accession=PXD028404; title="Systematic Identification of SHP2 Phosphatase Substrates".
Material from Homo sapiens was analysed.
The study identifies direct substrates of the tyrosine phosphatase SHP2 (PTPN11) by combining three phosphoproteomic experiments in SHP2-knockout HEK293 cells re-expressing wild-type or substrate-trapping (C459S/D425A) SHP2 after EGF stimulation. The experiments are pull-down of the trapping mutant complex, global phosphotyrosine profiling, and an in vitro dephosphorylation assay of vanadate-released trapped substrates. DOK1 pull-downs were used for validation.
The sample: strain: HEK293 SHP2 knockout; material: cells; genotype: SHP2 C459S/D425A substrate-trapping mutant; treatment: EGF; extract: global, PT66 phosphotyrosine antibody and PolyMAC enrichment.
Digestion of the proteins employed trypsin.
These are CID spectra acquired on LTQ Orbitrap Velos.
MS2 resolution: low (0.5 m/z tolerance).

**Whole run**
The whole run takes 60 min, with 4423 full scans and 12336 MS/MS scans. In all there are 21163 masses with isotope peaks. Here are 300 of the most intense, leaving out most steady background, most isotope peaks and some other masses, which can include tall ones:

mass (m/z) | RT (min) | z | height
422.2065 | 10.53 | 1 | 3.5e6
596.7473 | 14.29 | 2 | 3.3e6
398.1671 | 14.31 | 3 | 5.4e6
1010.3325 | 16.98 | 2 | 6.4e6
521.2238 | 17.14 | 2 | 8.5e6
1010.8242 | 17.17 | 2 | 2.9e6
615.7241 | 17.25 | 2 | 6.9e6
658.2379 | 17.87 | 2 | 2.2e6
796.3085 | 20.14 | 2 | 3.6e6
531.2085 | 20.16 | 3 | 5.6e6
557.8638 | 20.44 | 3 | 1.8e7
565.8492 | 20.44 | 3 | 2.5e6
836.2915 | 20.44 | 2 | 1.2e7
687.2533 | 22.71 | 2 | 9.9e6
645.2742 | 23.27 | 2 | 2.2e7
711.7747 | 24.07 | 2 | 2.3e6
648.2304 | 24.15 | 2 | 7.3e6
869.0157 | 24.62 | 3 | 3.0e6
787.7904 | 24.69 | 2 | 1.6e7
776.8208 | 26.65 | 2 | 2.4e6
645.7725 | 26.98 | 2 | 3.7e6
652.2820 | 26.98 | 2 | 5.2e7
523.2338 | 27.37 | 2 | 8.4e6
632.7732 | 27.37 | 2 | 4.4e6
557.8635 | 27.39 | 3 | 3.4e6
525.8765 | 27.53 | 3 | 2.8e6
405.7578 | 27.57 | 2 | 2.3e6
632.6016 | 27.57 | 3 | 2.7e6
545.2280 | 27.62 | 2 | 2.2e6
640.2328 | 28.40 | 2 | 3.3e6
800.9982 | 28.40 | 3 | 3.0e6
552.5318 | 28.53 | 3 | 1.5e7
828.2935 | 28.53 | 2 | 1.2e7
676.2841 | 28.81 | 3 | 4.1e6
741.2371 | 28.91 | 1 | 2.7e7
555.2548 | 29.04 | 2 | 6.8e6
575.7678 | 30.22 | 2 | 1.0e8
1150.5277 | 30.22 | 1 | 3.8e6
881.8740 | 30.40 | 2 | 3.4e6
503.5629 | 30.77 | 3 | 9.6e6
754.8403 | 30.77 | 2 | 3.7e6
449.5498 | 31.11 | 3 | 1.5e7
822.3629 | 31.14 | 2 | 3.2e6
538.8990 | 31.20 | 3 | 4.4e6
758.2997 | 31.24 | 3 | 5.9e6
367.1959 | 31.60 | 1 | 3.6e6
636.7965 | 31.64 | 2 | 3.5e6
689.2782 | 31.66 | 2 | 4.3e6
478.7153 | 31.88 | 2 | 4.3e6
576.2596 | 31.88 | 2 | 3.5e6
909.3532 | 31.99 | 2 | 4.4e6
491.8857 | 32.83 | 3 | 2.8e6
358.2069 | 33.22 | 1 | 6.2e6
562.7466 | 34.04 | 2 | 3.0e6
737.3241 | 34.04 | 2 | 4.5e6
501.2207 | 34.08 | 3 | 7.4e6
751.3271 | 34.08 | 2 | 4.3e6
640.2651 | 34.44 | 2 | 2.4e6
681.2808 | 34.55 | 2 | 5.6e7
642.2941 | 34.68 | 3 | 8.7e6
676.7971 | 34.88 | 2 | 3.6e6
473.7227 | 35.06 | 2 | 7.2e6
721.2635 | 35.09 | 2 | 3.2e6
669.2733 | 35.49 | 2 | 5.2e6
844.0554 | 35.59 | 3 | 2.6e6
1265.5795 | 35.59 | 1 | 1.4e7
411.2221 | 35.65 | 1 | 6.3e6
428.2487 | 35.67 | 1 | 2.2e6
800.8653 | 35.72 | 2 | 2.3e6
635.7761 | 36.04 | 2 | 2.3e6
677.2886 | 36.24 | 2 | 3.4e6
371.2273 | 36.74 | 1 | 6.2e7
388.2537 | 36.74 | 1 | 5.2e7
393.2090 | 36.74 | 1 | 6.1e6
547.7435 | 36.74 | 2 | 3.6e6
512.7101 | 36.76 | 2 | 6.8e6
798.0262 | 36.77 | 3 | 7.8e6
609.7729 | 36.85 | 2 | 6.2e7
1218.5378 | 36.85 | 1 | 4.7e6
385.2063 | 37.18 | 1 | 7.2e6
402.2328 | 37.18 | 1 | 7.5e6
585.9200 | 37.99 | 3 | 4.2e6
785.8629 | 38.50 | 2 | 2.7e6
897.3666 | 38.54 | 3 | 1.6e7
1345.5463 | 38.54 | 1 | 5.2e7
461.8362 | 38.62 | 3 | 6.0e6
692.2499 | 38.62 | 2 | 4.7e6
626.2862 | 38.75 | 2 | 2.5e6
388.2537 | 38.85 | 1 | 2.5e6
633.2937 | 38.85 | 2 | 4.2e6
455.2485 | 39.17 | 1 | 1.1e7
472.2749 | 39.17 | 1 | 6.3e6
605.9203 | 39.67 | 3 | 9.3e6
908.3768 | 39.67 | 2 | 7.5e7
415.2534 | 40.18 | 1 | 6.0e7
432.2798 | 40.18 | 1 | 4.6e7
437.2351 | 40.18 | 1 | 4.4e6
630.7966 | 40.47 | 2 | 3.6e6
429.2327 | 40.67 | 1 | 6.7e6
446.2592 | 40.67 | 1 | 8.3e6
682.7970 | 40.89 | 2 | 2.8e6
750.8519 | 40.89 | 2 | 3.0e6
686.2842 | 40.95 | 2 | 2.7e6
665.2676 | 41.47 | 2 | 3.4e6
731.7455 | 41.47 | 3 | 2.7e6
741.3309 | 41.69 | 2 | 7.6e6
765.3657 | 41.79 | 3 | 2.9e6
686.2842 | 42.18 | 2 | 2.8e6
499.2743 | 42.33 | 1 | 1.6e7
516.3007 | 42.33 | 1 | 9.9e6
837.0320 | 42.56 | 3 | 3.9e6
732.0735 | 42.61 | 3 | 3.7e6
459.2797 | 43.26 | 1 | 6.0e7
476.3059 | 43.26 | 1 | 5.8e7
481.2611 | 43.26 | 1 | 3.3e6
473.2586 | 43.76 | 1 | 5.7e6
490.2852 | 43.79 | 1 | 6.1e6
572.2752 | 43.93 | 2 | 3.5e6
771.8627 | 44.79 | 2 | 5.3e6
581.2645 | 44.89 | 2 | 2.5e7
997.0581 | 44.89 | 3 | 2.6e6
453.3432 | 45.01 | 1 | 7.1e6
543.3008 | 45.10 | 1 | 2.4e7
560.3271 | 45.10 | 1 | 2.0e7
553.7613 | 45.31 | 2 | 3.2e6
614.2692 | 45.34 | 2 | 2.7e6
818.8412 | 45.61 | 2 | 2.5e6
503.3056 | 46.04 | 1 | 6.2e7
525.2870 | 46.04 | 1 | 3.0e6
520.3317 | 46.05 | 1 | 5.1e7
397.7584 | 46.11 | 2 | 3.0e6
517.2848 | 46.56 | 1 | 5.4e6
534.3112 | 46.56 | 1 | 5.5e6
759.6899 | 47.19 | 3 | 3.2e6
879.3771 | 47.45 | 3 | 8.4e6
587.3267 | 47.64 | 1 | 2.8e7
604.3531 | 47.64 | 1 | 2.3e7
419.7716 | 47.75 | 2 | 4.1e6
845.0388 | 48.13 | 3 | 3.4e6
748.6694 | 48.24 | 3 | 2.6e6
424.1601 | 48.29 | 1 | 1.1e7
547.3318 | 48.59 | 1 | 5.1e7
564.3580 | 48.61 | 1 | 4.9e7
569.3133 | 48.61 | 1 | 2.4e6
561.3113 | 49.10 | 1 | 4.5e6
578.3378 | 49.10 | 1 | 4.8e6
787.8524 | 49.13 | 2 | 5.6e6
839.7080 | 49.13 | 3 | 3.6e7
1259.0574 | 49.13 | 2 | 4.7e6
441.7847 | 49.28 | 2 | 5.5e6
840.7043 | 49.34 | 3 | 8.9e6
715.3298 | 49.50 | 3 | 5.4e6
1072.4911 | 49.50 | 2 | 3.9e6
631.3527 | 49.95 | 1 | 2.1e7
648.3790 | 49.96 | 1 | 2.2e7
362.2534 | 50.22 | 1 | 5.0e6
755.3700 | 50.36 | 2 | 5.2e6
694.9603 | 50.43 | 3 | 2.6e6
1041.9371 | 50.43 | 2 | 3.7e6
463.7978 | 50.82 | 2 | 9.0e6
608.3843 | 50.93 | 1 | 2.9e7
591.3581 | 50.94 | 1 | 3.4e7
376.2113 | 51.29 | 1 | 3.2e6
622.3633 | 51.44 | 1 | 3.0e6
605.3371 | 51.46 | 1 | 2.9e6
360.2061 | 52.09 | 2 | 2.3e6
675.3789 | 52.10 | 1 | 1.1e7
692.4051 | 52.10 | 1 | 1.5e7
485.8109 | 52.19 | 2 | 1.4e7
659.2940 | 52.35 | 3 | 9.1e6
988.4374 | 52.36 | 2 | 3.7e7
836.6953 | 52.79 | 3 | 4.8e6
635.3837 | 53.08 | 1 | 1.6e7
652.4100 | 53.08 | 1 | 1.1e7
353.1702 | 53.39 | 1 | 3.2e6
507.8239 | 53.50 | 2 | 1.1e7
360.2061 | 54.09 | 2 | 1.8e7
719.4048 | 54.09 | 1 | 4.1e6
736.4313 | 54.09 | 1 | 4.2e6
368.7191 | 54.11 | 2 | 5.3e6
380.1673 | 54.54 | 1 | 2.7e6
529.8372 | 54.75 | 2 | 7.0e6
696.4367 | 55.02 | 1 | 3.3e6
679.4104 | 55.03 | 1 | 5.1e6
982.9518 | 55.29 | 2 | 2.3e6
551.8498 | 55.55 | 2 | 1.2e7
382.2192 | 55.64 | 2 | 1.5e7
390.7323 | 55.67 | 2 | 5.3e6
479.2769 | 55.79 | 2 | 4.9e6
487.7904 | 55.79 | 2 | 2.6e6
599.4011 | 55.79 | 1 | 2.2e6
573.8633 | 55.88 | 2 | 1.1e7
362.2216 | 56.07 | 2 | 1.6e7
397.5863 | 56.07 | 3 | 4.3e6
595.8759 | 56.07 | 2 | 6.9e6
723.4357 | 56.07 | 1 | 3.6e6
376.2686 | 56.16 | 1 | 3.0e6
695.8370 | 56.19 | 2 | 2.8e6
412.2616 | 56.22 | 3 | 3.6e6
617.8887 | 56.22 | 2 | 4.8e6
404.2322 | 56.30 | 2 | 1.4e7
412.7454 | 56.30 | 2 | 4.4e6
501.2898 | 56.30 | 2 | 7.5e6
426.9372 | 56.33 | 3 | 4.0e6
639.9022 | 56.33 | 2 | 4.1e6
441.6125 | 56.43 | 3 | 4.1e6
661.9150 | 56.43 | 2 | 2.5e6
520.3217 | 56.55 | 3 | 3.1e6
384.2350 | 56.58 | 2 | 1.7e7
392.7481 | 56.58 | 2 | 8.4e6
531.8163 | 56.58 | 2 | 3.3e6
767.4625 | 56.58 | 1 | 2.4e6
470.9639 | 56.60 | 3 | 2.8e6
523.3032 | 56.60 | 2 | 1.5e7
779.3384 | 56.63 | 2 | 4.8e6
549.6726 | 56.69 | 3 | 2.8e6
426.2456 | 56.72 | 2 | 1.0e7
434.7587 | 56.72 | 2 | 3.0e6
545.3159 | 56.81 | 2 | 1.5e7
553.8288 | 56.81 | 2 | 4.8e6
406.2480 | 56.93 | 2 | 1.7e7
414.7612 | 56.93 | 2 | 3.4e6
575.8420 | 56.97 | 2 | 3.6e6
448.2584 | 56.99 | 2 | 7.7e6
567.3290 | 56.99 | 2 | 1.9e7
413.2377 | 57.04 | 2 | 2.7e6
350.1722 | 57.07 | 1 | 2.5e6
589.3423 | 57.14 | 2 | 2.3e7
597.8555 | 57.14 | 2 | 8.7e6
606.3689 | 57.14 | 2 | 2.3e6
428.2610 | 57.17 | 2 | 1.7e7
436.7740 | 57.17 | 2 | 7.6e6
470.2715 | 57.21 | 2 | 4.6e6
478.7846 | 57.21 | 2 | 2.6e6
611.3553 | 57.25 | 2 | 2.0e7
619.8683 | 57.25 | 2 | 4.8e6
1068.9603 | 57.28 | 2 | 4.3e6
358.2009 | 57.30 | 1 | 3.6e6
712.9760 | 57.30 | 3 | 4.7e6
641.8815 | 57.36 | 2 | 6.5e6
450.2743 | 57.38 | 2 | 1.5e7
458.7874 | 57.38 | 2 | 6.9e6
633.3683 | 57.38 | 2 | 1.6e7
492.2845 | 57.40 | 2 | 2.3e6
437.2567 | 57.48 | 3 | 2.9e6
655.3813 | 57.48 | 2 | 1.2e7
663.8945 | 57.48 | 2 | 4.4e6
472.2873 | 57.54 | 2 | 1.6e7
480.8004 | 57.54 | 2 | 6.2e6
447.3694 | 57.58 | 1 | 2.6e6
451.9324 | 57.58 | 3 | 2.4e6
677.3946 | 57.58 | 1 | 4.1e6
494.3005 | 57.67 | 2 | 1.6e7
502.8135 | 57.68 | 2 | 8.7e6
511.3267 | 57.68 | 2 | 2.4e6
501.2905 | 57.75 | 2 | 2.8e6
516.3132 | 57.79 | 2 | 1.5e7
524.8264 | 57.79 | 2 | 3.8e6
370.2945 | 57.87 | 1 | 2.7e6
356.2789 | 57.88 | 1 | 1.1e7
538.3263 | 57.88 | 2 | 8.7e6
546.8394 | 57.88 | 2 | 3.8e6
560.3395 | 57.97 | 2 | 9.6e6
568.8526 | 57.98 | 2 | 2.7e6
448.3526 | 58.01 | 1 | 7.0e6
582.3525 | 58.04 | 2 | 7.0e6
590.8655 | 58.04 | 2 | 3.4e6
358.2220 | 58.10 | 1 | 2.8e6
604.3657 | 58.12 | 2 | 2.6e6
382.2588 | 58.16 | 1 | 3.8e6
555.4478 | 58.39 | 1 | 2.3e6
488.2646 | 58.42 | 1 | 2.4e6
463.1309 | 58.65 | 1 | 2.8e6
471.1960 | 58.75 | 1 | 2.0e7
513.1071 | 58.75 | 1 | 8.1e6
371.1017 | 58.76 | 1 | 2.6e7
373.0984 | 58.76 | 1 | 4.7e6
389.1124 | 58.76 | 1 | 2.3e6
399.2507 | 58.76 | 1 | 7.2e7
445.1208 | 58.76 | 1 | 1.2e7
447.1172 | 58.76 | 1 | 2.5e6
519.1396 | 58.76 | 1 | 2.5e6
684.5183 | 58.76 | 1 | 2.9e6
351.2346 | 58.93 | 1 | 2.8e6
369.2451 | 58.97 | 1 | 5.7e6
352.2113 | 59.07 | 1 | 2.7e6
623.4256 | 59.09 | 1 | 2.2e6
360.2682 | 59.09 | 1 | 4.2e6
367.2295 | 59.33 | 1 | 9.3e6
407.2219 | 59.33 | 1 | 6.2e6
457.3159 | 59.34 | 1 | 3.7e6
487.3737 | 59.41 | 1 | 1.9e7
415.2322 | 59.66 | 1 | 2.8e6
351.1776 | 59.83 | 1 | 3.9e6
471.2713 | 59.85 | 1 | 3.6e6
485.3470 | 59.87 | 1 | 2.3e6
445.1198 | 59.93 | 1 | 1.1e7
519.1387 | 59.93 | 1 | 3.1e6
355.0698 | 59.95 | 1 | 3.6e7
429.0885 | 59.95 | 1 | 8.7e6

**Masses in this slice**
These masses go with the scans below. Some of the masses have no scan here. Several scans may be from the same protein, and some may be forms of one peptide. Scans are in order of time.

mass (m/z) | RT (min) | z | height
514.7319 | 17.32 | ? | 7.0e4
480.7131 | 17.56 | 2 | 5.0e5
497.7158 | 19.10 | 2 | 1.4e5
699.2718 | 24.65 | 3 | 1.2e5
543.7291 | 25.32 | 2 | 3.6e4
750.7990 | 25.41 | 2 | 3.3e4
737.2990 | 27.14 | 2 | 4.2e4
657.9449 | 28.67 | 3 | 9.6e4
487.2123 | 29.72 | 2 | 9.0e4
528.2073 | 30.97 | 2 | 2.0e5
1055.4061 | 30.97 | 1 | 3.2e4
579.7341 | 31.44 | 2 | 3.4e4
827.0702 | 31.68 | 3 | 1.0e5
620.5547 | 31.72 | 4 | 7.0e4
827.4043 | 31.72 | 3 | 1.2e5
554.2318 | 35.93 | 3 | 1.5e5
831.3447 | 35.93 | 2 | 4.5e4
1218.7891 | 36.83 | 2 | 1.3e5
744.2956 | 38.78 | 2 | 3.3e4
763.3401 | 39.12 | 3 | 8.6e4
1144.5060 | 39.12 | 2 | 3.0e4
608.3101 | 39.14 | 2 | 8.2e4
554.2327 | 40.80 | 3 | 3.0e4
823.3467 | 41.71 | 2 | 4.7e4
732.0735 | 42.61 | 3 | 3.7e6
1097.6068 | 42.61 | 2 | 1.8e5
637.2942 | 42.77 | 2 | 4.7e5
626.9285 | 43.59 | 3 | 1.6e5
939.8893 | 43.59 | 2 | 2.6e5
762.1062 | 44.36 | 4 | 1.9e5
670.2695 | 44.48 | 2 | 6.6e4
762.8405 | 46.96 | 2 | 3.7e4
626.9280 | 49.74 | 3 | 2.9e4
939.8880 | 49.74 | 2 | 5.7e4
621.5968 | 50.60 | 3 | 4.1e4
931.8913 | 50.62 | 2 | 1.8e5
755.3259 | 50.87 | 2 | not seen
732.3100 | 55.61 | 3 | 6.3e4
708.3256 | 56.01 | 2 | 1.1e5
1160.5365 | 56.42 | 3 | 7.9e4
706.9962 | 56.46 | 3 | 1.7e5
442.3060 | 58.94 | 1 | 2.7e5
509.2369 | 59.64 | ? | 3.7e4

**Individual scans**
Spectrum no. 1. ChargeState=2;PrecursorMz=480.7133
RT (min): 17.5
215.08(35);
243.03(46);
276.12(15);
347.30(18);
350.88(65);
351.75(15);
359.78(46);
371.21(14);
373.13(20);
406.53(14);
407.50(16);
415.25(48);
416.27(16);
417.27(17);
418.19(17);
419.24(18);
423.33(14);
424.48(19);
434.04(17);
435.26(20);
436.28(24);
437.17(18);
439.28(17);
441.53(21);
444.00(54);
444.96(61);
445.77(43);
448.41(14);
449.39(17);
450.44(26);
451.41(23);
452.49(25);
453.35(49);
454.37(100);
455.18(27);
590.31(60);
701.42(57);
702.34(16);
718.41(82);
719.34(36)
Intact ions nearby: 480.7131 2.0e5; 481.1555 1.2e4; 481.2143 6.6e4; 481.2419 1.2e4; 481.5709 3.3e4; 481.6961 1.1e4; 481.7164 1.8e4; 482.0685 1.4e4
What it could be: {"IEQY[Phospho]ATR": "99%"}
Fragment ions:
* 718.41 = y5
* 590.31 = y4
* 359.78 = y5(2+)
* 243.03 = b2
* 719.34 = y5 iso1
* 215.08 = a2
* 424.48 = y6(2+)
* 347.30 = y3
* 276.12 = y2
* 371.21 = b3

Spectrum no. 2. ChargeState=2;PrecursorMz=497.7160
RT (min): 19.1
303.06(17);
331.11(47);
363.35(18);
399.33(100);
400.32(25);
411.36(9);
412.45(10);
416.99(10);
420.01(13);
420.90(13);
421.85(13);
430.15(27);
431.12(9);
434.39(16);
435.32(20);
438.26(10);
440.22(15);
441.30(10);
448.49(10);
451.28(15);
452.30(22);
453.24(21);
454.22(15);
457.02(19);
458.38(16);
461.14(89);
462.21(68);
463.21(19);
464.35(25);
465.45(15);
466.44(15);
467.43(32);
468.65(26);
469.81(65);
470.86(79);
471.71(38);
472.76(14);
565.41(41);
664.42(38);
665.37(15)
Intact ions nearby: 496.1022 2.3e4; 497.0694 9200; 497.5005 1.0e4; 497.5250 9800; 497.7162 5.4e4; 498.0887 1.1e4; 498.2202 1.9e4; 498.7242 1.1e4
What it could be: {"SY[Phospho]VTTSTR": "95%"}
Fragment ions:
* 331.11 = b2
* 565.41 = y5
* 664.42 = y6
* 430.15 = b3
* 464.35 = y4
* 363.35 = y3
* 303.06 = a2
* 665.37 = y6 iso1
* 431.12 = b3 iso1

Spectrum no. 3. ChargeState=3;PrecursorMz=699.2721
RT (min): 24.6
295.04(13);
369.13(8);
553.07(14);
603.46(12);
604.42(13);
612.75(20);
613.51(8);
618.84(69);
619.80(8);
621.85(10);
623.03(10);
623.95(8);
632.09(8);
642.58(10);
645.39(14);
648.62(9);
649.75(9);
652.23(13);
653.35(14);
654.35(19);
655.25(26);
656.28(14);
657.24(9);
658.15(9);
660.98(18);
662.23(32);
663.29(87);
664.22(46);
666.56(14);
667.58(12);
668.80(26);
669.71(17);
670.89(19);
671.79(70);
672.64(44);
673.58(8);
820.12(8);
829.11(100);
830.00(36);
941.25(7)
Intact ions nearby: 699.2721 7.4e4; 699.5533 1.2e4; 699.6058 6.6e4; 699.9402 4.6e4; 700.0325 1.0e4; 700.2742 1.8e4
What it could be: unidentified

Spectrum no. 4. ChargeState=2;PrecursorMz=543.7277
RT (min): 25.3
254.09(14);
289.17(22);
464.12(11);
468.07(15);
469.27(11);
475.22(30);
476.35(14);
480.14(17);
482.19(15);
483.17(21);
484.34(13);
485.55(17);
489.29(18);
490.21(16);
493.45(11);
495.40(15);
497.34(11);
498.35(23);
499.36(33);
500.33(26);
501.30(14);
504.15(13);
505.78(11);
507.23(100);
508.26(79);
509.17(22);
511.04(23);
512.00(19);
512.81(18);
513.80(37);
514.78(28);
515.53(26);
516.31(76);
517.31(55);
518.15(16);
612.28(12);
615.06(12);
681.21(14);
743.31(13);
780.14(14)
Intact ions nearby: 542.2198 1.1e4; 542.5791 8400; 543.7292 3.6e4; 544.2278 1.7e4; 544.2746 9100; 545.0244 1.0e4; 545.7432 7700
What it could be: {"[Gln->pyro-Glu]-QQY[Phospho]ESVAAK": "90%"}
Fragment ions:
* 475.22 = y5
* 289.17 = y3
* 483.17 = b3
* 681.21 = b5-H2O
* 612.28 = b4

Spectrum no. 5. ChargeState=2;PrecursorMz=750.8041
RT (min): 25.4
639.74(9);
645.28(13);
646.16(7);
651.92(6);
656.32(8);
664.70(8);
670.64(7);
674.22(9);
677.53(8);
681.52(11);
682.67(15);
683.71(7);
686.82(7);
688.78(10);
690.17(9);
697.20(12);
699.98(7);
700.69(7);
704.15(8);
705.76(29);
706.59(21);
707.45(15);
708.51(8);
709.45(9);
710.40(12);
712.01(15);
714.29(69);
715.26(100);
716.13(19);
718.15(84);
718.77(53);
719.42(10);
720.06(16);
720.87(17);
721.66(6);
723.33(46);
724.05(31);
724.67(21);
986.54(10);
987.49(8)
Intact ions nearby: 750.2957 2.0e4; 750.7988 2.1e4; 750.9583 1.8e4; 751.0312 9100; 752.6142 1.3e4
What it could be: not identified

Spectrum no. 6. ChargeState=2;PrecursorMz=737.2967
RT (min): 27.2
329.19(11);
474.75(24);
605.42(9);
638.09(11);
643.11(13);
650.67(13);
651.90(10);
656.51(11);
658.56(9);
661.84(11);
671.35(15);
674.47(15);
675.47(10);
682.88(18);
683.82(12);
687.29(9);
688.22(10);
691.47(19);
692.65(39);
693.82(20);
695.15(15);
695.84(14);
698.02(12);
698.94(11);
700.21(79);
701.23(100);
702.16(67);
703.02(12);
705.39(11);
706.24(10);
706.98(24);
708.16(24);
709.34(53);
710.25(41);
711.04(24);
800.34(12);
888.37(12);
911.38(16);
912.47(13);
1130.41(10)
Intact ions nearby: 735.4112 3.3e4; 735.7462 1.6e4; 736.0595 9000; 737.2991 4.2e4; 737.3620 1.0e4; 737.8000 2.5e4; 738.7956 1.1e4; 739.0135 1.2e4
What it could be: {"GTGEAEEEY[Phospho]VGPR": "90%"}
Fragment ions:
* 911.38 = y7-H2O
* 671.35 = y5
* 800.34 = y6
* 329.19 = y3
* 658.56 = y11(2+)

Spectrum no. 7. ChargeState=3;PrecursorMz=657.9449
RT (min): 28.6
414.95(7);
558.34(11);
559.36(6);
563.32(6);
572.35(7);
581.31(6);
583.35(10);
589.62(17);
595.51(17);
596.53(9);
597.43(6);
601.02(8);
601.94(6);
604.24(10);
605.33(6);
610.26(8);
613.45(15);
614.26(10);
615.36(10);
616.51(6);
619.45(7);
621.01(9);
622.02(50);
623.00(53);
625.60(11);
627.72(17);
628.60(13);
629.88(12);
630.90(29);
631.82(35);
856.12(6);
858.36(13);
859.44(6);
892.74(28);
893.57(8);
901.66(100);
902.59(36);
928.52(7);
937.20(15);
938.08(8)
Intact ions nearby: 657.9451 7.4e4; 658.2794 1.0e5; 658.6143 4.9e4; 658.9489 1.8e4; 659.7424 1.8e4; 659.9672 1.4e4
What it could be: {"VASETHSEGSEY[Phospho]EELPK": "90%"}
Fragment ions:
* 901.66 = y15(2+)
* 630.90 = y10(2+)
* 937.20 = y16(2+)
* 858.36 = y6
* 615.36 = y5
* 859.44 = y6 iso1

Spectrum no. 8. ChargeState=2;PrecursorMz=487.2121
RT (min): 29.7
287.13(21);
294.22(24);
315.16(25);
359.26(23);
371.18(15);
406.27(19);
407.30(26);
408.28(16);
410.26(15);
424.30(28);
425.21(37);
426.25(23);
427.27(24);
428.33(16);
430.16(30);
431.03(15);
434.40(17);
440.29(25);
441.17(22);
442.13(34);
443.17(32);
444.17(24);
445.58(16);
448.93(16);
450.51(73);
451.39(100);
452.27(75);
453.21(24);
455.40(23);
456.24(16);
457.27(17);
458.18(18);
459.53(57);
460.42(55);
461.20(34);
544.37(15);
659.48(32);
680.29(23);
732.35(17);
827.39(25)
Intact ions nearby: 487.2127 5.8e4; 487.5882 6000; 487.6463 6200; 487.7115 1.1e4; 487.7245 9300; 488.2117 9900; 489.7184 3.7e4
What it could be: {"AY[Phospho]DHLFK": "95%"}
Fragment ions:
* 659.48 = y5
* 430.16 = b3
* 407.30 = y3
* 315.16 = b2
* 827.39 = b6
* 294.22 = y2
* 680.29 = b5
* 287.13 = a2
* 544.37 = y4

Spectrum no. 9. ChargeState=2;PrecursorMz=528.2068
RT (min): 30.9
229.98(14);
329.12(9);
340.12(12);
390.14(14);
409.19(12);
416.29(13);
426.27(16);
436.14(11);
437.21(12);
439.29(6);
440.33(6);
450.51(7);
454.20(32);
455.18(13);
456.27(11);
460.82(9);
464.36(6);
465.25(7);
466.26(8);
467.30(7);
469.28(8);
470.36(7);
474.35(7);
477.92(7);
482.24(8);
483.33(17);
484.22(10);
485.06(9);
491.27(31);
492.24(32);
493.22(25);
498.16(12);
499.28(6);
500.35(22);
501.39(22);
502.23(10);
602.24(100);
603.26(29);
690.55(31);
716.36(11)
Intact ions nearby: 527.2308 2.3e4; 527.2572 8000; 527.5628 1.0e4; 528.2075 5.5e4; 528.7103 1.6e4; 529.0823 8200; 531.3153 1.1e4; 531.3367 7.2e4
What it could be: {"[Gln->pyro-Glu]-QIDNPDY[Phospho]K": "98%"}
Fragment ions:
* 602.24 = y4
* 454.20 = b4
* 603.26 = y4 iso1
* 390.14 = y2
* 416.29 = y6(2+)
* 455.18 = b4 iso1
* 340.12 = b3
* 437.21 = b4-NH3
* 716.36 = y5
* 436.14 = b4-H2O

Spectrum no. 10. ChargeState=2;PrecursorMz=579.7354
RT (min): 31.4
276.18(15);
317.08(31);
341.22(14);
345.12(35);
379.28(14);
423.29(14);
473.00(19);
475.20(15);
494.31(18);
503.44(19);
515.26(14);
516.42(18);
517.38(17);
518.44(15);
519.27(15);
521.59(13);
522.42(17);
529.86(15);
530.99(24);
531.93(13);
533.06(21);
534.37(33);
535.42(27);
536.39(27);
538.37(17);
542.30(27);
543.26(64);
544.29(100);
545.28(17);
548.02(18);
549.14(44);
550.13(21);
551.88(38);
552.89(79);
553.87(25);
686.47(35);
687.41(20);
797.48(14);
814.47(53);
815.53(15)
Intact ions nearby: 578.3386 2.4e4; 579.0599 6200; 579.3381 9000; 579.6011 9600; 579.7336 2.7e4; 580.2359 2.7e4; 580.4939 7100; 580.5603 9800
What it could be: {"TY[Phospho]QGSYGFR": "95%"}
Fragment ions:
* 814.47 = y7
* 686.47 = y6
* 345.12 = b2
* 317.08 = a2
* 542.30 = y4
* 687.41 = y6 iso1
* 473.00 = b3
* 815.53 = y7 iso1
* 379.28 = y3

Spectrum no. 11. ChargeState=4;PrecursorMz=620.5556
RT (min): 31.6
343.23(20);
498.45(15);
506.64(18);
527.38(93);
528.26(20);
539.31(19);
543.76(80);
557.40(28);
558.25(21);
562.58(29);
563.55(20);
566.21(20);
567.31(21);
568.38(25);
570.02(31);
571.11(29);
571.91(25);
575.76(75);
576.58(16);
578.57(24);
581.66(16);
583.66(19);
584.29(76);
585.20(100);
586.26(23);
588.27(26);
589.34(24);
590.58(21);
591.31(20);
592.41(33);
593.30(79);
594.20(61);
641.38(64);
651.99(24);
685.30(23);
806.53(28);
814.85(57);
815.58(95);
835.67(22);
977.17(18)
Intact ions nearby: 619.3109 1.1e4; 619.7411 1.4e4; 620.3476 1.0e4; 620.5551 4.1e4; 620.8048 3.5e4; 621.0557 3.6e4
What it could be: {"RPAGSVQNPVY[Phospho]HNQPLNPAPSR": "85%"}
Fragment ions:
* 527.38 = y5
* 543.76 = b14(3+)
* 641.38 = y6
* 814.85 = b14(2+)
* 568.38 = b6
* 651.99 = b17(3+)
* 835.67 = y14(2+)
* 528.26 = y5 iso1
* 977.17 = b17(2+)

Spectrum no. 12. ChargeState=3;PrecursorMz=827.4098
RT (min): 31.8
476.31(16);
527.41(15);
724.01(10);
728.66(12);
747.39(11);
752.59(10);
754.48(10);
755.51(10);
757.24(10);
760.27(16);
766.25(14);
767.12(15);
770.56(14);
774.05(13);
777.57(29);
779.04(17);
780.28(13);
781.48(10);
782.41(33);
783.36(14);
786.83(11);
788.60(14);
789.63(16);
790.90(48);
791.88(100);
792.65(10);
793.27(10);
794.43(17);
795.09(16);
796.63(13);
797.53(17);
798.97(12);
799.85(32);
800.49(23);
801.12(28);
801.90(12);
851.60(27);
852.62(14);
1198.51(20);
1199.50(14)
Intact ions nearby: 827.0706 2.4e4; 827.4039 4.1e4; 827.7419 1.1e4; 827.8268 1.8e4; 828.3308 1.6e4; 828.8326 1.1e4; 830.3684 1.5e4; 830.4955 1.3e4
What it could be: {"RPAGSVQNPVY[Phospho]HNQPLNPAPSR with an M+1 precursor": "35%", "RPAGS[Phospho]VQNPVYHNQPLNPAPSR with an M+1 precursor": "20%"}
Fragment ions, assuming the first:
* 782.41 = a8
* 851.60 = y8
* 527.41 = y5
* 852.62 = y8 iso1
* 786.83 = y13(2+)
* 754.48 = y7

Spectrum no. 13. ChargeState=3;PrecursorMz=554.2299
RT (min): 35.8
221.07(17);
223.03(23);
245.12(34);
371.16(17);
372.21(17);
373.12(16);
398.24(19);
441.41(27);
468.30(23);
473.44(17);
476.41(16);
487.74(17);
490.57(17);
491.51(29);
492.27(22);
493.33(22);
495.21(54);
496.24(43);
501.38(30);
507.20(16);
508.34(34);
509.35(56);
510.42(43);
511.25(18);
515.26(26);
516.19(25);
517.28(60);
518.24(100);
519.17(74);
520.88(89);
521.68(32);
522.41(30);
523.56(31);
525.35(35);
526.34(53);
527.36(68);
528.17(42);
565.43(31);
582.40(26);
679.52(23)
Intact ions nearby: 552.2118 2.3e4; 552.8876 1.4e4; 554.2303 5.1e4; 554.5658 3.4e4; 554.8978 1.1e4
What it could be: {"M[Oxidation]HLPSPTDSNFY[Phospho]R": "70%", "M[Oxidation]HLPSPTDS[Phospho]NFYR": "15%"}
Fragment ions, assuming the first:
* 495.21 = b4
* 565.43 = y3
* 441.41 = y6(2+)
* 582.40 = b5
* 679.52 = b6 or y4
* 398.24 = b3

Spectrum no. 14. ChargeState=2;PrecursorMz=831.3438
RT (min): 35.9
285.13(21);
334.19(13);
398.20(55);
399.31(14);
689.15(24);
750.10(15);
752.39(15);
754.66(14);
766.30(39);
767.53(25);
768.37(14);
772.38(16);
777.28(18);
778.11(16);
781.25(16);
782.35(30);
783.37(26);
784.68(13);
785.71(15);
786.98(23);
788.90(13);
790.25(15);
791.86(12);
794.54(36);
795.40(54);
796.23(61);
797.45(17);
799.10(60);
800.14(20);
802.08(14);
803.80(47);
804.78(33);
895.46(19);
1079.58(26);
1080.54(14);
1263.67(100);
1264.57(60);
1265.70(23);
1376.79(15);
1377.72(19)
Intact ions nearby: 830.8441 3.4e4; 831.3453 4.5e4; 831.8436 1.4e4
What it could be: {"M[Oxidation]HLPSPTDSNFY[Phospho]R with an M+1 precursor": "55%", "M[Oxidation]HLPSPTDS[Phospho]NFYR with an M+1 precursor": "5%"}
Fragment ions, assuming the first:
* 1263.67 = y10
* 1264.57 = y10 iso1
* 398.20 = b3
* 766.30 = y5
* 1079.58 = y8
* 689.15 = y11(2+)
* 285.13 = b2
* 895.46 = b8
* 1376.79 = y11
* 752.39 = a7
* 1080.54 = y8 iso1
* 399.31 = b3 iso1

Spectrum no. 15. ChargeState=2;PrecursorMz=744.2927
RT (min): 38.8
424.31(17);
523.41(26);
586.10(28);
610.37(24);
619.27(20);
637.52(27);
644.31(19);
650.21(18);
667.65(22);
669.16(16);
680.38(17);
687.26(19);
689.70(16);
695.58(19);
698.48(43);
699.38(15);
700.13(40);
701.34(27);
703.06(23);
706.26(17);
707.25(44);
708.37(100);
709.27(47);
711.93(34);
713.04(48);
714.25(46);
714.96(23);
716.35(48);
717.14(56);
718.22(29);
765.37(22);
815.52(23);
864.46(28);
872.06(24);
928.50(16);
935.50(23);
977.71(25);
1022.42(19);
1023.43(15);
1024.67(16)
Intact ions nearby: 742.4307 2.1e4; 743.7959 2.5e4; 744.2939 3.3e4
What it could be: {"YGEDSGLM[Oxidation]Y[Phospho]DLK with an M+1 precursor": "50%"}
Fragment ions:
* 935.50 = y7
* 765.37 = y5
* 1022.42 = y8
* 1023.43 = y8 iso1

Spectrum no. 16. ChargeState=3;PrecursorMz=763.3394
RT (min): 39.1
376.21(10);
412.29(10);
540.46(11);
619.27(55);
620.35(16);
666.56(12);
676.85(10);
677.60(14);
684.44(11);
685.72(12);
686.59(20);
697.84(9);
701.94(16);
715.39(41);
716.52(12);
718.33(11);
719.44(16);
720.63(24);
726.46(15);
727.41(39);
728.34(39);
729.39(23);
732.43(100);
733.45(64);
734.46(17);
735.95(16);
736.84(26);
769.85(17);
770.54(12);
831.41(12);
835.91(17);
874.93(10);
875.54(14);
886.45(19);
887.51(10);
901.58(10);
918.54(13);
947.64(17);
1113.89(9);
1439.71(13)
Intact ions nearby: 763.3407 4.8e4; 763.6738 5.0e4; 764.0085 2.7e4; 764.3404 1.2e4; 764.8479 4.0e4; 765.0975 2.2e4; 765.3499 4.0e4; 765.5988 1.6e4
What it could be: {"VLQAQGSSDPEEESVLY[Phospho]SNR": "85%", "VLQAQGSSDPEEESVLYS[Phospho]NR": "5%"}
Fragment ions, assuming the first:
* 732.43 = y5
* 619.27 = y4
* 715.39 = y5-NH3
* 720.63 = b14-H2O(2+)
* 886.45 = b9
* 769.85 = b15-H2O(2+)
* 620.35 = y4 iso1
* 701.94 = y11(2+)
* 918.54 = y7
* 1439.71 = b14-H2O
* 666.56 = b7-H2O
* 685.72 = b13(2+)
* 831.41 = y6
* 716.52 = y5-NH3 iso1
* 684.44 = b7
* 540.46 = b5
* 874.93 = y15(2+)
* 676.85 = b13-H2O(2+)
* 376.21 = y3
* 887.51 = b9 iso1
* 412.29 = b4

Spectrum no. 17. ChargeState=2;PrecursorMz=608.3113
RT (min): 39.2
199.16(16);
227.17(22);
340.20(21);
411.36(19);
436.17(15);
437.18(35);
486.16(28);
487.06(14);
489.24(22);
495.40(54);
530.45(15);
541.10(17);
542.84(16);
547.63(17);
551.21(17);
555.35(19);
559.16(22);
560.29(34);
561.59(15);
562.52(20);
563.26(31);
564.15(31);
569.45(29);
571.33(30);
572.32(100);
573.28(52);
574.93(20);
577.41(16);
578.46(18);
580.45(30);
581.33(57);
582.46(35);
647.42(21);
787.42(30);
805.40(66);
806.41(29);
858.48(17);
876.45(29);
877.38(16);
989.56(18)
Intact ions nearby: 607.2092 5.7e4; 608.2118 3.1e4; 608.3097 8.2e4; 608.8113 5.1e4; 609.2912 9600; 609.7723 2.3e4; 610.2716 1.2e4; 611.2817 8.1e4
What it could be: {"LIIAGTSAY[Phospho]AR": "98%"}
Fragment ions:
* 805.40 = y7
* 495.40 = y9(2+)
* 560.29 = y4
* 569.45 = b6
* 876.45 = y8
* 806.41 = y7 iso1
* 227.17 = b2
* 489.24 = y3
* 340.20 = b3
* 647.42 = y5
* 411.36 = b4
* 989.56 = y9
* 199.16 = a2
* 877.38 = y8 iso1

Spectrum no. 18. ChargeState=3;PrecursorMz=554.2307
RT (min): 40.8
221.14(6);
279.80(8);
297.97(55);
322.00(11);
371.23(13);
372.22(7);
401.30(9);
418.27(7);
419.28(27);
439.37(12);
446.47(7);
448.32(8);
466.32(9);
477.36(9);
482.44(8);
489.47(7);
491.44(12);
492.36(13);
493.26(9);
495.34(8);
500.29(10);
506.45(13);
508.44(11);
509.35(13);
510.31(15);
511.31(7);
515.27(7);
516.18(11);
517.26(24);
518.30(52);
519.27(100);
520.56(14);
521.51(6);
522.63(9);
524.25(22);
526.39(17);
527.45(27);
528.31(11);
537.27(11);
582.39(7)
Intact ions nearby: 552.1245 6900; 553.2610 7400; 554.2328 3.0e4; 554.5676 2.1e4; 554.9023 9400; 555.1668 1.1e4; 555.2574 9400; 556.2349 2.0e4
What it could be: {"M[Oxidation]HLPSPTDSNFY[Phospho]R": "40%", "M[Oxidation]HLPS[Phospho]PTDSNFYR": "35%", "M[Oxidation]HLPSPTDS[Phospho]NFYR": "10%"}
Fragment ions, assuming the first:
* 495.34 = b4
* 448.32 = b8(2+)
* 418.27 = y2
* 582.39 = b5

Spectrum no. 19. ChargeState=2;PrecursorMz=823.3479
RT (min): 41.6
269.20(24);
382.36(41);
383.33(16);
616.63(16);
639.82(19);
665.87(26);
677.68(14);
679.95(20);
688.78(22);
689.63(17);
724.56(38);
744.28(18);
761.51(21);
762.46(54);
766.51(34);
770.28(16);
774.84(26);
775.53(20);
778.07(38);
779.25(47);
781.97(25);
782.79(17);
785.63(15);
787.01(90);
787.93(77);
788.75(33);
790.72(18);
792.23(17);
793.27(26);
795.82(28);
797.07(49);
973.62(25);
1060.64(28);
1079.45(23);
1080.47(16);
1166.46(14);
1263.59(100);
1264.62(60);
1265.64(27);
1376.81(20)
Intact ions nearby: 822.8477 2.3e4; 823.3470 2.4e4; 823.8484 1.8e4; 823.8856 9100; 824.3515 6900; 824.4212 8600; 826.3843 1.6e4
What it could be: {"MHLPSPTDSNFY[Phospho]R with an M+1 precursor": "80%"}
Fragment ions:
* 1263.59 = y10
* 1264.62 = y10 iso1
* 382.36 = b3
* 766.51 = y5
* 269.20 = b2
* 1079.45 = y8
* 688.78 = y11(2+)
* 1376.81 = y11
* 679.95 = y11-H2O(2+)
* 1166.46 = y9

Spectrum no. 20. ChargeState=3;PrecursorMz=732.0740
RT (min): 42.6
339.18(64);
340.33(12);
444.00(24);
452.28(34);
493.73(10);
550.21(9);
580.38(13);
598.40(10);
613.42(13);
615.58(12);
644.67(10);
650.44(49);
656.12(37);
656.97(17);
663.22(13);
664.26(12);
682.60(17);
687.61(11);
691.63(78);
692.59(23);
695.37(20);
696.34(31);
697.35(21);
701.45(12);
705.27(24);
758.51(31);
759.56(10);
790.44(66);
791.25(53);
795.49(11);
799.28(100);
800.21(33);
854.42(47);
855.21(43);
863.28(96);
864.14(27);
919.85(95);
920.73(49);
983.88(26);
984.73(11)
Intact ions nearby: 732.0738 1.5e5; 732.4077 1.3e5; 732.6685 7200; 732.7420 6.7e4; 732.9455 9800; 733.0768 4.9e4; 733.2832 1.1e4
What it could be: {"EVQLQQSGPELVKPGASVKIS": "99%"}
Fragment ions:
* 799.28 = y16(2+)
* 863.28 = y17(2+)
* 919.85 = y18(2+)
* 691.63 = y14(2+)
* 339.18 = b3-H2O
* 656.12 = y19(3+)
* 452.28 = b4-H2O
* 758.51 = y8
* 983.88 = y19(2+)
* 444.00 = y9(2+)
* 682.60 = y14-H2O(2+)
* 580.38 = b5-H2O
* 663.22 = y13(2+)
* 613.42 = y18(3+)
* 795.49 = b7-H2O
* 493.73 = y10(2+)
* 598.40 = b5
* 759.56 = y8 iso1
* 550.21 = y11(2+)

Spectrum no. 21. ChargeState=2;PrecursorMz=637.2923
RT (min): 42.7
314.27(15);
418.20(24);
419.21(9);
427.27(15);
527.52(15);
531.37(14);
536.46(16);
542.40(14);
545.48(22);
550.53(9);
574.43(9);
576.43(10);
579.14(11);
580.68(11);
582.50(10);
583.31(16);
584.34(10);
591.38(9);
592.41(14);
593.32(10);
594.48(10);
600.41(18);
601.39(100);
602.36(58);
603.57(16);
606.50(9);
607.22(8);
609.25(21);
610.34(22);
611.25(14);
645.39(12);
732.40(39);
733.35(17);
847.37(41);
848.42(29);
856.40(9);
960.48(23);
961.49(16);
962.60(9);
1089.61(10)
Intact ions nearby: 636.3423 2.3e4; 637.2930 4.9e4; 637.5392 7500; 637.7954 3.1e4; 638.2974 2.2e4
What it could be: {"ALELDSNLY[Phospho]R": "99%"}
Fragment ions:
* 601.39 = a6 or y9(2+)
* 847.37 = y6
* 732.40 = y5
* 848.42 = y6 iso1
* 418.20 = y2
* 960.48 = y7
* 545.48 = y8(2+)
* 733.35 = y5 iso1
* 961.49 = y7 iso1
* 427.27 = b4
* 314.27 = b3
* 542.40 = b5
* 531.37 = y3
* 645.39 = y4
* 1089.61 = y8
* 856.40 = b8
* 419.21 = y2 iso1

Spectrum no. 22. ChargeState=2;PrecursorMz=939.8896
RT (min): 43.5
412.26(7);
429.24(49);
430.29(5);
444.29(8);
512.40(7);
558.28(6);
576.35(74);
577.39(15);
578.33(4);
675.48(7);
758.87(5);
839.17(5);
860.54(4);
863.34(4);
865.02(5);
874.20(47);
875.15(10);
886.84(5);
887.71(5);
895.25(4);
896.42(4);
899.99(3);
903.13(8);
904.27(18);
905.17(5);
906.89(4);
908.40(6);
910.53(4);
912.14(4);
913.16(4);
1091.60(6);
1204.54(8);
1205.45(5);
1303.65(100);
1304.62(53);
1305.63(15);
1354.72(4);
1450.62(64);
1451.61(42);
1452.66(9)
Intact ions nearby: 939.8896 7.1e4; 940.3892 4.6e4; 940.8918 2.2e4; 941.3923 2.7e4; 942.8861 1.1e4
What it could be: {"[Gln->pyro-Glu]-QEGQVGHY[Phospho]ELVM[Oxidation]PQAN": "90%"}
Fragment ions:
* 1303.65 = b11
* 576.35 = y5
* 1450.62 = b12
* 1304.62 = b11 iso1
* 429.24 = y4
* 874.20 = b15(2+)
* 1451.61 = b12 iso1
* 577.39 = y5 iso1
* 1204.54 = b10
* 675.48 = y6
* 412.26 = y4-NH3
* 1091.60 = b9
* 558.28 = y5-H2O
* 430.29 = y4 iso1
* 1205.45 = b10 iso1
* 1354.72 = y11

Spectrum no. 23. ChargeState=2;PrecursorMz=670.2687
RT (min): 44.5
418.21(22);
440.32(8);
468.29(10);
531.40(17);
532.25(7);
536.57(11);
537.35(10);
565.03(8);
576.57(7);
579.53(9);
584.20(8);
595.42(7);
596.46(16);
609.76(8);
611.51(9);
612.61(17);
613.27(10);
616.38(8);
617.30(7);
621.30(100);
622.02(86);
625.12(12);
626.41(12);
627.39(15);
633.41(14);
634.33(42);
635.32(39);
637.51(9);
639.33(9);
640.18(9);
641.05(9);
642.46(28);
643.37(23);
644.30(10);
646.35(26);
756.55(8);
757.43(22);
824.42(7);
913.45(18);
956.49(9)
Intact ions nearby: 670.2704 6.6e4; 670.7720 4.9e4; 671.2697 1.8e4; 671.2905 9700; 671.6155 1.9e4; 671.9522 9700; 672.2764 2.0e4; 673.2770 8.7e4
What it could be: {"LGDS[Phospho]LQDLY[Phospho]R": "99%"}
Fragment ions:
* 621.30 = prec-H3PO4(2+)
* 646.35 = y4
* 418.21 = y2
* 531.40 = y3
* 596.46 = b6-H3PO4
* 468.29 = b5-H3PO4
* 956.49 = y7-H3PO4
* 532.25 = y3 iso1
* 824.42 = b8-H3PO4

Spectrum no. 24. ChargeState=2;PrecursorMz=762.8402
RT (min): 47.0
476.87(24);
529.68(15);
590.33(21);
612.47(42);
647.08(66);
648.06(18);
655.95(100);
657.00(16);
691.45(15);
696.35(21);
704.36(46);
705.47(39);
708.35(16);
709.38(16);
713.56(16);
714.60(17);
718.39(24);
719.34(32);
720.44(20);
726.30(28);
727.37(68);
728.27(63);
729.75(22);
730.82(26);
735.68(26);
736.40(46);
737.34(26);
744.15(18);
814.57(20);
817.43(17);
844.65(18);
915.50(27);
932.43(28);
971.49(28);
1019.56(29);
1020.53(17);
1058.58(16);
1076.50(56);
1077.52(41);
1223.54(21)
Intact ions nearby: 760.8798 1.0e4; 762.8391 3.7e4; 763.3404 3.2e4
What it could be: {"TLSFGSDLNY[Phospho]ATR": "85%", "TLSFGSDLNYAT[Phospho]R": "15%"}
Fragment ions, assuming the first:
* 655.95 = y11(2+)
* 1076.50 = y9
* 704.36 = y5
* 612.47 = y10(2+)
* 1077.52 = y9 iso1
* 1019.56 = y8
* 932.43 = y7
* 1223.54 = y10
* 590.33 = y4
* 1020.53 = y8 iso1
* 817.43 = y6
* 708.35 = b7

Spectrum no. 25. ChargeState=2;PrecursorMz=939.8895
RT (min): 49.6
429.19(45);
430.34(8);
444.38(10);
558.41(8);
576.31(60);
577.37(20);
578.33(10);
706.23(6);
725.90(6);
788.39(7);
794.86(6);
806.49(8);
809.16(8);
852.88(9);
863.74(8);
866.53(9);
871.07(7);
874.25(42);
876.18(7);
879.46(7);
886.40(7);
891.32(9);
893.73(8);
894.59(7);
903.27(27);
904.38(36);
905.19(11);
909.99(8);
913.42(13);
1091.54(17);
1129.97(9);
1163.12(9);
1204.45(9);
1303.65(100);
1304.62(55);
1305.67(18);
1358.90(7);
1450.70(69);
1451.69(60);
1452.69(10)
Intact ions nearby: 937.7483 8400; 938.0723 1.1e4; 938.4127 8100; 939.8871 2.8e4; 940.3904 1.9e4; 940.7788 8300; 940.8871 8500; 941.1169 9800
Same precursor as scan 22, but 6 min later. Shared peaks include that scan's b9, b10, b11, b12, b15(2+), y4 and y5.
What it could be: {"[Gln->pyro-Glu]-QEGQVGHY[Phospho]ELVM[Oxidation]PQAN": "90%"}
Fragment ions:
* 1303.65 = b11
* 1450.70 = b12
* 1451.69 = b12 iso1
* 576.31 = y5
* 1304.62 = b11 iso1
* 429.19 = y4
* 874.25 = b15(2+)
* 577.37 = y5 iso1
* 1091.54 = b9
* 1204.45 = b10
* 430.34 = y4 iso1
* 558.41 = y5-H2O
* 788.39 = y7
* 725.90 = b12(2+)

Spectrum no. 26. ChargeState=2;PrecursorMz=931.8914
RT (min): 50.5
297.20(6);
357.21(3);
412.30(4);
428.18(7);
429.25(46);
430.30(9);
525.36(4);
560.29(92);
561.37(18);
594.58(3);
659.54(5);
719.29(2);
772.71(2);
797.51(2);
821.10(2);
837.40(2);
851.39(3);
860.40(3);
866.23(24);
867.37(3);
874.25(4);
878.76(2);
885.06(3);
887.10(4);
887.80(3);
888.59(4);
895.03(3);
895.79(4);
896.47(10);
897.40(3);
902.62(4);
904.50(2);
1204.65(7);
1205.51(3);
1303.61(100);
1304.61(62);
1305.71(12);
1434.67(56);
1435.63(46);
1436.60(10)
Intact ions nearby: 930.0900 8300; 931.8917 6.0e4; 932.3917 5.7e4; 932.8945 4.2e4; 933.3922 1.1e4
Against scan 25, this peptide measures about 16.00 Da lighter. The peaks in common include scan 25's b10, b11 and y4. Shifted by that mass, divided by the ion's charge: scan 25's b12 to 1434.67, b15(2+) to 866.23, y5 to 560.29.
What it could be: {"[Gln->pyro-Glu]-QEGQVGHY[Phospho]ELVMPQAN": "90%"}
Fragment ions:
* 1303.61 = b11
* 560.29 = y5
* 1304.61 = b11 iso1
* 1434.67 = b12
* 1435.63 = b12 iso1
* 429.25 = y4
* 866.23 = b15(2+)
* 561.37 = y5 iso1
* 430.30 = y4 iso1
* 1204.65 = b10
* 659.54 = y6
* 412.30 = y4-NH3
* 525.36 = b5
* 1205.51 = b10 iso1

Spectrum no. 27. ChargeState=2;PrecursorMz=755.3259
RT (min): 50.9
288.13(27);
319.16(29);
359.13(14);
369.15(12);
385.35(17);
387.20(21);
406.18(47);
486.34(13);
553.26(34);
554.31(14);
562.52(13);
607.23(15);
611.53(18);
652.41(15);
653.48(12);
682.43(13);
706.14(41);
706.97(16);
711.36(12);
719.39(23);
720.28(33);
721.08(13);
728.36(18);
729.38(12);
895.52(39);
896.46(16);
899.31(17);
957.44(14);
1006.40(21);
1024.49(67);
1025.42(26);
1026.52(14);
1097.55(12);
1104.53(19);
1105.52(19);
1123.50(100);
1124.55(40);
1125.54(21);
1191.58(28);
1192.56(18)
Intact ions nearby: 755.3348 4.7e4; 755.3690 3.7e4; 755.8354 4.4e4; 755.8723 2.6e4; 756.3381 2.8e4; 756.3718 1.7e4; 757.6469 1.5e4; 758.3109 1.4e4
What it could be: {"SEAVVEY[Phospho]VFSGSR": "90%"}
Fragment ions:
* 1123.50 = y9
* 1024.49 = y8
* 406.18 = y4
* 1124.55 = y9 iso1
* 895.52 = y7
* 553.26 = y5
* 319.16 = y3
* 1191.58 = b10
* 288.13 = b3
* 1025.42 = y8 iso1
* 1006.40 = y8-H2O
* 387.20 = b4
* 1104.53 = b9
* 1192.56 = b10 iso1
* 896.46 = y7 iso1
* 652.41 = y6
* 957.44 = b8
* 359.13 = a4
* 554.31 = y5 iso1
* 486.34 = b5
* 562.52 = y9(2+)
* 369.15 = b4-H2O

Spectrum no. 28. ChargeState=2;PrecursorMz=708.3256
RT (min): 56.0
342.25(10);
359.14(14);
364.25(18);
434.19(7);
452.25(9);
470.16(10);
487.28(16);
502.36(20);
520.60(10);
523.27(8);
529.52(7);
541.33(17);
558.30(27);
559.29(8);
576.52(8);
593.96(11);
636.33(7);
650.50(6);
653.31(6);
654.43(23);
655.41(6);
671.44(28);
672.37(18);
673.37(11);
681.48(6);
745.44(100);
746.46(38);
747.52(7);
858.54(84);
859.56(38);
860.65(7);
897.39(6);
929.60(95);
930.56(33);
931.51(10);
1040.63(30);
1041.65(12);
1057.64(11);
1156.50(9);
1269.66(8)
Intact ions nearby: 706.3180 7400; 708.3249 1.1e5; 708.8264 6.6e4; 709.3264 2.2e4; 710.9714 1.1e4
What it could be: {"DNEQALY[Phospho]ELLK": "99%"}
Fragment ions:
* 745.44 = y5
* 929.60 = y7
* 858.54 = y6
* 746.46 = y5 iso1
* 859.56 = y6 iso1
* 930.56 = y7 iso1
* 1040.63 = y8-NH3
* 671.44 = b6
* 558.30 = b5
* 654.43 = b6-NH3
* 502.36 = y4
* 364.25 = y5-H2O(2+)
* 541.33 = b5-NH3
* 487.28 = b4
* 359.14 = b3
* 1041.65 = y8-NH3 iso1
* 1057.64 = y8
* 593.96 = y9(2+)
* 470.16 = b4-NH3
* 342.25 = b3-NH3
* 520.60 = y8-H2O(2+)
* 1156.50 = b9
* 559.29 = b5 iso1
* 1269.66 = b10
* 529.52 = y8(2+)
* 655.41 = b6-NH3 iso1
* 653.31 = b6-H2O
* 897.39 = b7-NH3

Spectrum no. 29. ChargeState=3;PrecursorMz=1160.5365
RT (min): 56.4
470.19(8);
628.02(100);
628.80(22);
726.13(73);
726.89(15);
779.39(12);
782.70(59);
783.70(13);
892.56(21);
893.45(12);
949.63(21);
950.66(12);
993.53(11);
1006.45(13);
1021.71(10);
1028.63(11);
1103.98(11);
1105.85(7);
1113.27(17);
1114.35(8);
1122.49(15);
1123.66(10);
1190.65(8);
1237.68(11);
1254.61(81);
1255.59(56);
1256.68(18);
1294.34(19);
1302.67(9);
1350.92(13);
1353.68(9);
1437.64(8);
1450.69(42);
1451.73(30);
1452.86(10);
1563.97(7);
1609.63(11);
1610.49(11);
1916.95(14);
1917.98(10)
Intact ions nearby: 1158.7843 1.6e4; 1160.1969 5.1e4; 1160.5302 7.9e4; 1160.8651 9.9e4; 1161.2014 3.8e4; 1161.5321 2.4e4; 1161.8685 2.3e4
What it could be: {"YSSDPTGALTEDSIDDTFLPVPEY[Phospho]INQSVPK with an M+1 precursor": "80%", "YSSDPTGALTEDSIDDTFLPVPEYINQS[Phospho]VPK with an M+1 precursor": "5%"}
Fragment ions, assuming the first:
* 628.02 = y10(2+)
* 1254.61 = y10
* 726.13 = y12(2+)
* 782.70 = y13(2+)
* 1255.59 = y10 iso1
* 1450.69 = y12
* 1451.73 = y12 iso1
* 949.63 = b18-H2O(2+)
* 892.56 = b9
* 1294.34 = y22(2+)
* 1113.27 = b21(2+)
* 1122.49 = b11
* 1350.92 = y23(2+)
* 893.45 = b9 iso1
* 779.39 = b8
* 1237.68 = b12
* 1028.63 = y8
* 993.53 = b10
* 1103.98 = b21-H2O(2+)
* 1021.71 = y17(2+)
* 1123.66 = b11 iso1
* 1353.68 = y11
* 1437.64 = b14
* 1563.97 = y13

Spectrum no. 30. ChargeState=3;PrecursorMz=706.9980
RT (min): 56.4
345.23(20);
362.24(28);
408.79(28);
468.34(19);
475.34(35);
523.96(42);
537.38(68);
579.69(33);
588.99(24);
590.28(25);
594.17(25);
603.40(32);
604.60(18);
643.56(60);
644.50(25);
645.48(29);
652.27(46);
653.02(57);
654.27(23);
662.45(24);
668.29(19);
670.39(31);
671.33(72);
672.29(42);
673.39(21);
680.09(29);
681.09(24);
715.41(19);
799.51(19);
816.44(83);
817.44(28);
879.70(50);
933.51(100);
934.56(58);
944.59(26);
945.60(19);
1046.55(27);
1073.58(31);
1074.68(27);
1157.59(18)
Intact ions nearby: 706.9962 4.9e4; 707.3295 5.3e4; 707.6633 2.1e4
What it could be: {"NM[Oxidation]AEQIIQEIY[Phospho]SQIQSK": "98%"}
Fragment ions:
* 933.51 = y7
* 816.44 = b7
* 537.38 = b9(2+)
* 934.56 = y7 iso1
* 879.70 = b14(2+)
* 652.27 = y10(2+)
* 523.96 = y8(2+)
* 475.34 = y4
* 603.40 = y5
* 1073.58 = b9
* 408.79 = b7(2+)
* 362.24 = y3
* 817.44 = b7 iso1
* 1046.55 = y8
* 944.59 = b8
* 594.17 = b10(2+)
* 590.28 = b5
* 345.23 = y3-NH3
* 945.60 = b8 iso1
* 799.51 = b7-NH3
* 715.41 = b11(2+)
* 1157.59 = y9-H2O

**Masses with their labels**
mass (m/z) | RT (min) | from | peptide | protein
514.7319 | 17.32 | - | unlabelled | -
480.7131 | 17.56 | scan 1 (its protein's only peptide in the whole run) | IEQY[Phospho]ATR | UTRN (rests on one peptide)
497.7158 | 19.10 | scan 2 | SY[Phospho]VTTSTR | VIM
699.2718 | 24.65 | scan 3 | unlabelled | -
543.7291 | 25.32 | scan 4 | [Gln->pyro-Glu]-QQY[Phospho]ESVAAK | VIM
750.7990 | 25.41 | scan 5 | unlabelled | -
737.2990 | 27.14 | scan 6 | GTGEAEEEY[Phospho]VGPR | BYSL
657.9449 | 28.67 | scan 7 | VASETHSEGSEY[Phospho]EELPK | PRRC2B
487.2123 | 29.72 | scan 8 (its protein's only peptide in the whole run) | AY[Phospho]DHLFK | RAB13 (rests on one peptide)
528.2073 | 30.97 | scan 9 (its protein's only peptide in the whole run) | [Gln->pyro-Glu]-QIDNPDY[Phospho]K | CALR (rests on one peptide)
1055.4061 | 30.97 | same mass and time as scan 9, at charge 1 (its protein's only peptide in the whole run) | [Gln->pyro-Glu]-QIDNPDY[Phospho]K | CALR (rests on one peptide)
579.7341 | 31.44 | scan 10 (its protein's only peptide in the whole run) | TY[Phospho]QGSYGFR | TP53 (rests on one peptide)
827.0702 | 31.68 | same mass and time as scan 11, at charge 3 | RPAGSVQNPVY[Phospho]HNQPLNPAPSR | EGFR
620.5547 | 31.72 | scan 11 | RPAGSVQNPVY[Phospho]HNQPLNPAPSR | EGFR
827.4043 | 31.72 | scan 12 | RPAGSVQNPVY[Phospho]HNQPLNPAPSR with an M+1 precursor (only a guess) | EGFR, if the peptide is right
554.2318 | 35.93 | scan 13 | M[Oxidation]HLPSPTDSNFY[Phospho]R (site uncertain) | EGFR
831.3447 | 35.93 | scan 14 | M[Oxidation]HLPSPTDSNFY[Phospho]R with an M+1 precursor (uncertain) | EGFR, if the peptide is right
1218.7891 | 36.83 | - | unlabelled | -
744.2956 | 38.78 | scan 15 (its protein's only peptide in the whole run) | YGEDSGLM[Oxidation]Y[Phospho]DLK with an M+1 precursor (uncertain) | HARS2, if the peptide is right (rests on one peptide)
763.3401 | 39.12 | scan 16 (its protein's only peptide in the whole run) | VLQAQGSSDPEEESVLY[Phospho]SNR (site uncertain) | TOMM34 (rests on one peptide)
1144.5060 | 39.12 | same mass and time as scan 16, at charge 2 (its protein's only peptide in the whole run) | VLQAQGSSDPEEESVLY[Phospho]SNR (site uncertain) | TOMM34 (rests on one peptide)
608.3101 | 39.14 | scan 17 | LIIAGTSAY[Phospho]AR | SHMT2
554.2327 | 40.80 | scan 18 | M[Oxidation]HLPSPTDSNFY[Phospho]R (site uncertain) | EGFR
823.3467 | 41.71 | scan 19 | MHLPSPTDSNFY[Phospho]R with an M+1 precursor (uncertain) | EGFR, if the peptide is right
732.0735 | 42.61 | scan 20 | EVQLQQSGPELVKPGASVKIS | -
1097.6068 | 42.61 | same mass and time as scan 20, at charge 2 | EVQLQQSGPELVKPGASVKIS | -
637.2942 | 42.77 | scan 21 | ALELDSNLY[Phospho]R | MYH9
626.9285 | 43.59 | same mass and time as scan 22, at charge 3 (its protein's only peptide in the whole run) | [Gln->pyro-Glu]-QEGQVGHY[Phospho]ELVM[Oxidation]PQAN | NKRF (rests on one peptide)
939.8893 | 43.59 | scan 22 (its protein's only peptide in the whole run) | [Gln->pyro-Glu]-QEGQVGHY[Phospho]ELVM[Oxidation]PQAN | NKRF (rests on one peptide)
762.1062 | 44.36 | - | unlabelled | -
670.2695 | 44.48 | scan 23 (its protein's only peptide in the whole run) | LGDS[Phospho]LQDLY[Phospho]R | CNKSR2 (rests on one peptide)
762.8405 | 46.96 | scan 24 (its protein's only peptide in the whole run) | TLSFGSDLNY[Phospho]ATR (site uncertain) | EIF3A (rests on one peptide)
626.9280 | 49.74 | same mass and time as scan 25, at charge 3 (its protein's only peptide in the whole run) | [Gln->pyro-Glu]-QEGQVGHY[Phospho]ELVM[Oxidation]PQAN | NKRF (rests on one peptide)
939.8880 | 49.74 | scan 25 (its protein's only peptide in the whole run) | [Gln->pyro-Glu]-QEGQVGHY[Phospho]ELVM[Oxidation]PQAN | NKRF (rests on one peptide)
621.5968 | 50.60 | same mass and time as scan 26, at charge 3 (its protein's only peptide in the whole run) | [Gln->pyro-Glu]-QEGQVGHY[Phospho]ELVMPQAN | NKRF (rests on one peptide)
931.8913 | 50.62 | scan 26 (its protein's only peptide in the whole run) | [Gln->pyro-Glu]-QEGQVGHY[Phospho]ELVMPQAN | NKRF (rests on one peptide)
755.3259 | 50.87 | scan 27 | SEAVVEY[Phospho]VFSGSR | SND1
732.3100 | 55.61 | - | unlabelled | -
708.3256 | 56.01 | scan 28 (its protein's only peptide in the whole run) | DNEQALY[Phospho]ELLK | MIER3 (rests on one peptide)
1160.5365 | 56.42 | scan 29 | YSSDPTGALTEDSIDDTFLPVPEY[Phospho]INQSVPK with an M+1 precursor (site uncertain) | EGFR
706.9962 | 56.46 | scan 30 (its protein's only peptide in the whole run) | NM[Oxidation]AEQIIQEIY[Phospho]SQIQSK | TKT (rests on one peptide)
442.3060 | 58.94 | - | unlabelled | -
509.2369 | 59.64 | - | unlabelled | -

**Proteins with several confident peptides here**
- Scans 2 and 4: 2 peptides of Vimentin (VIM, P08670). These scans cover residues 29-36 and 274-282 of its 466 residues.
- Scans 11, 13, 18 and 29: 3 peptides of Epidermal growth factor receptor (EGFR, P00533). These scans cover residues 987-999 and 1069-1121 of its 1210 residues. Scans 12, 14 and 19 may belong here too.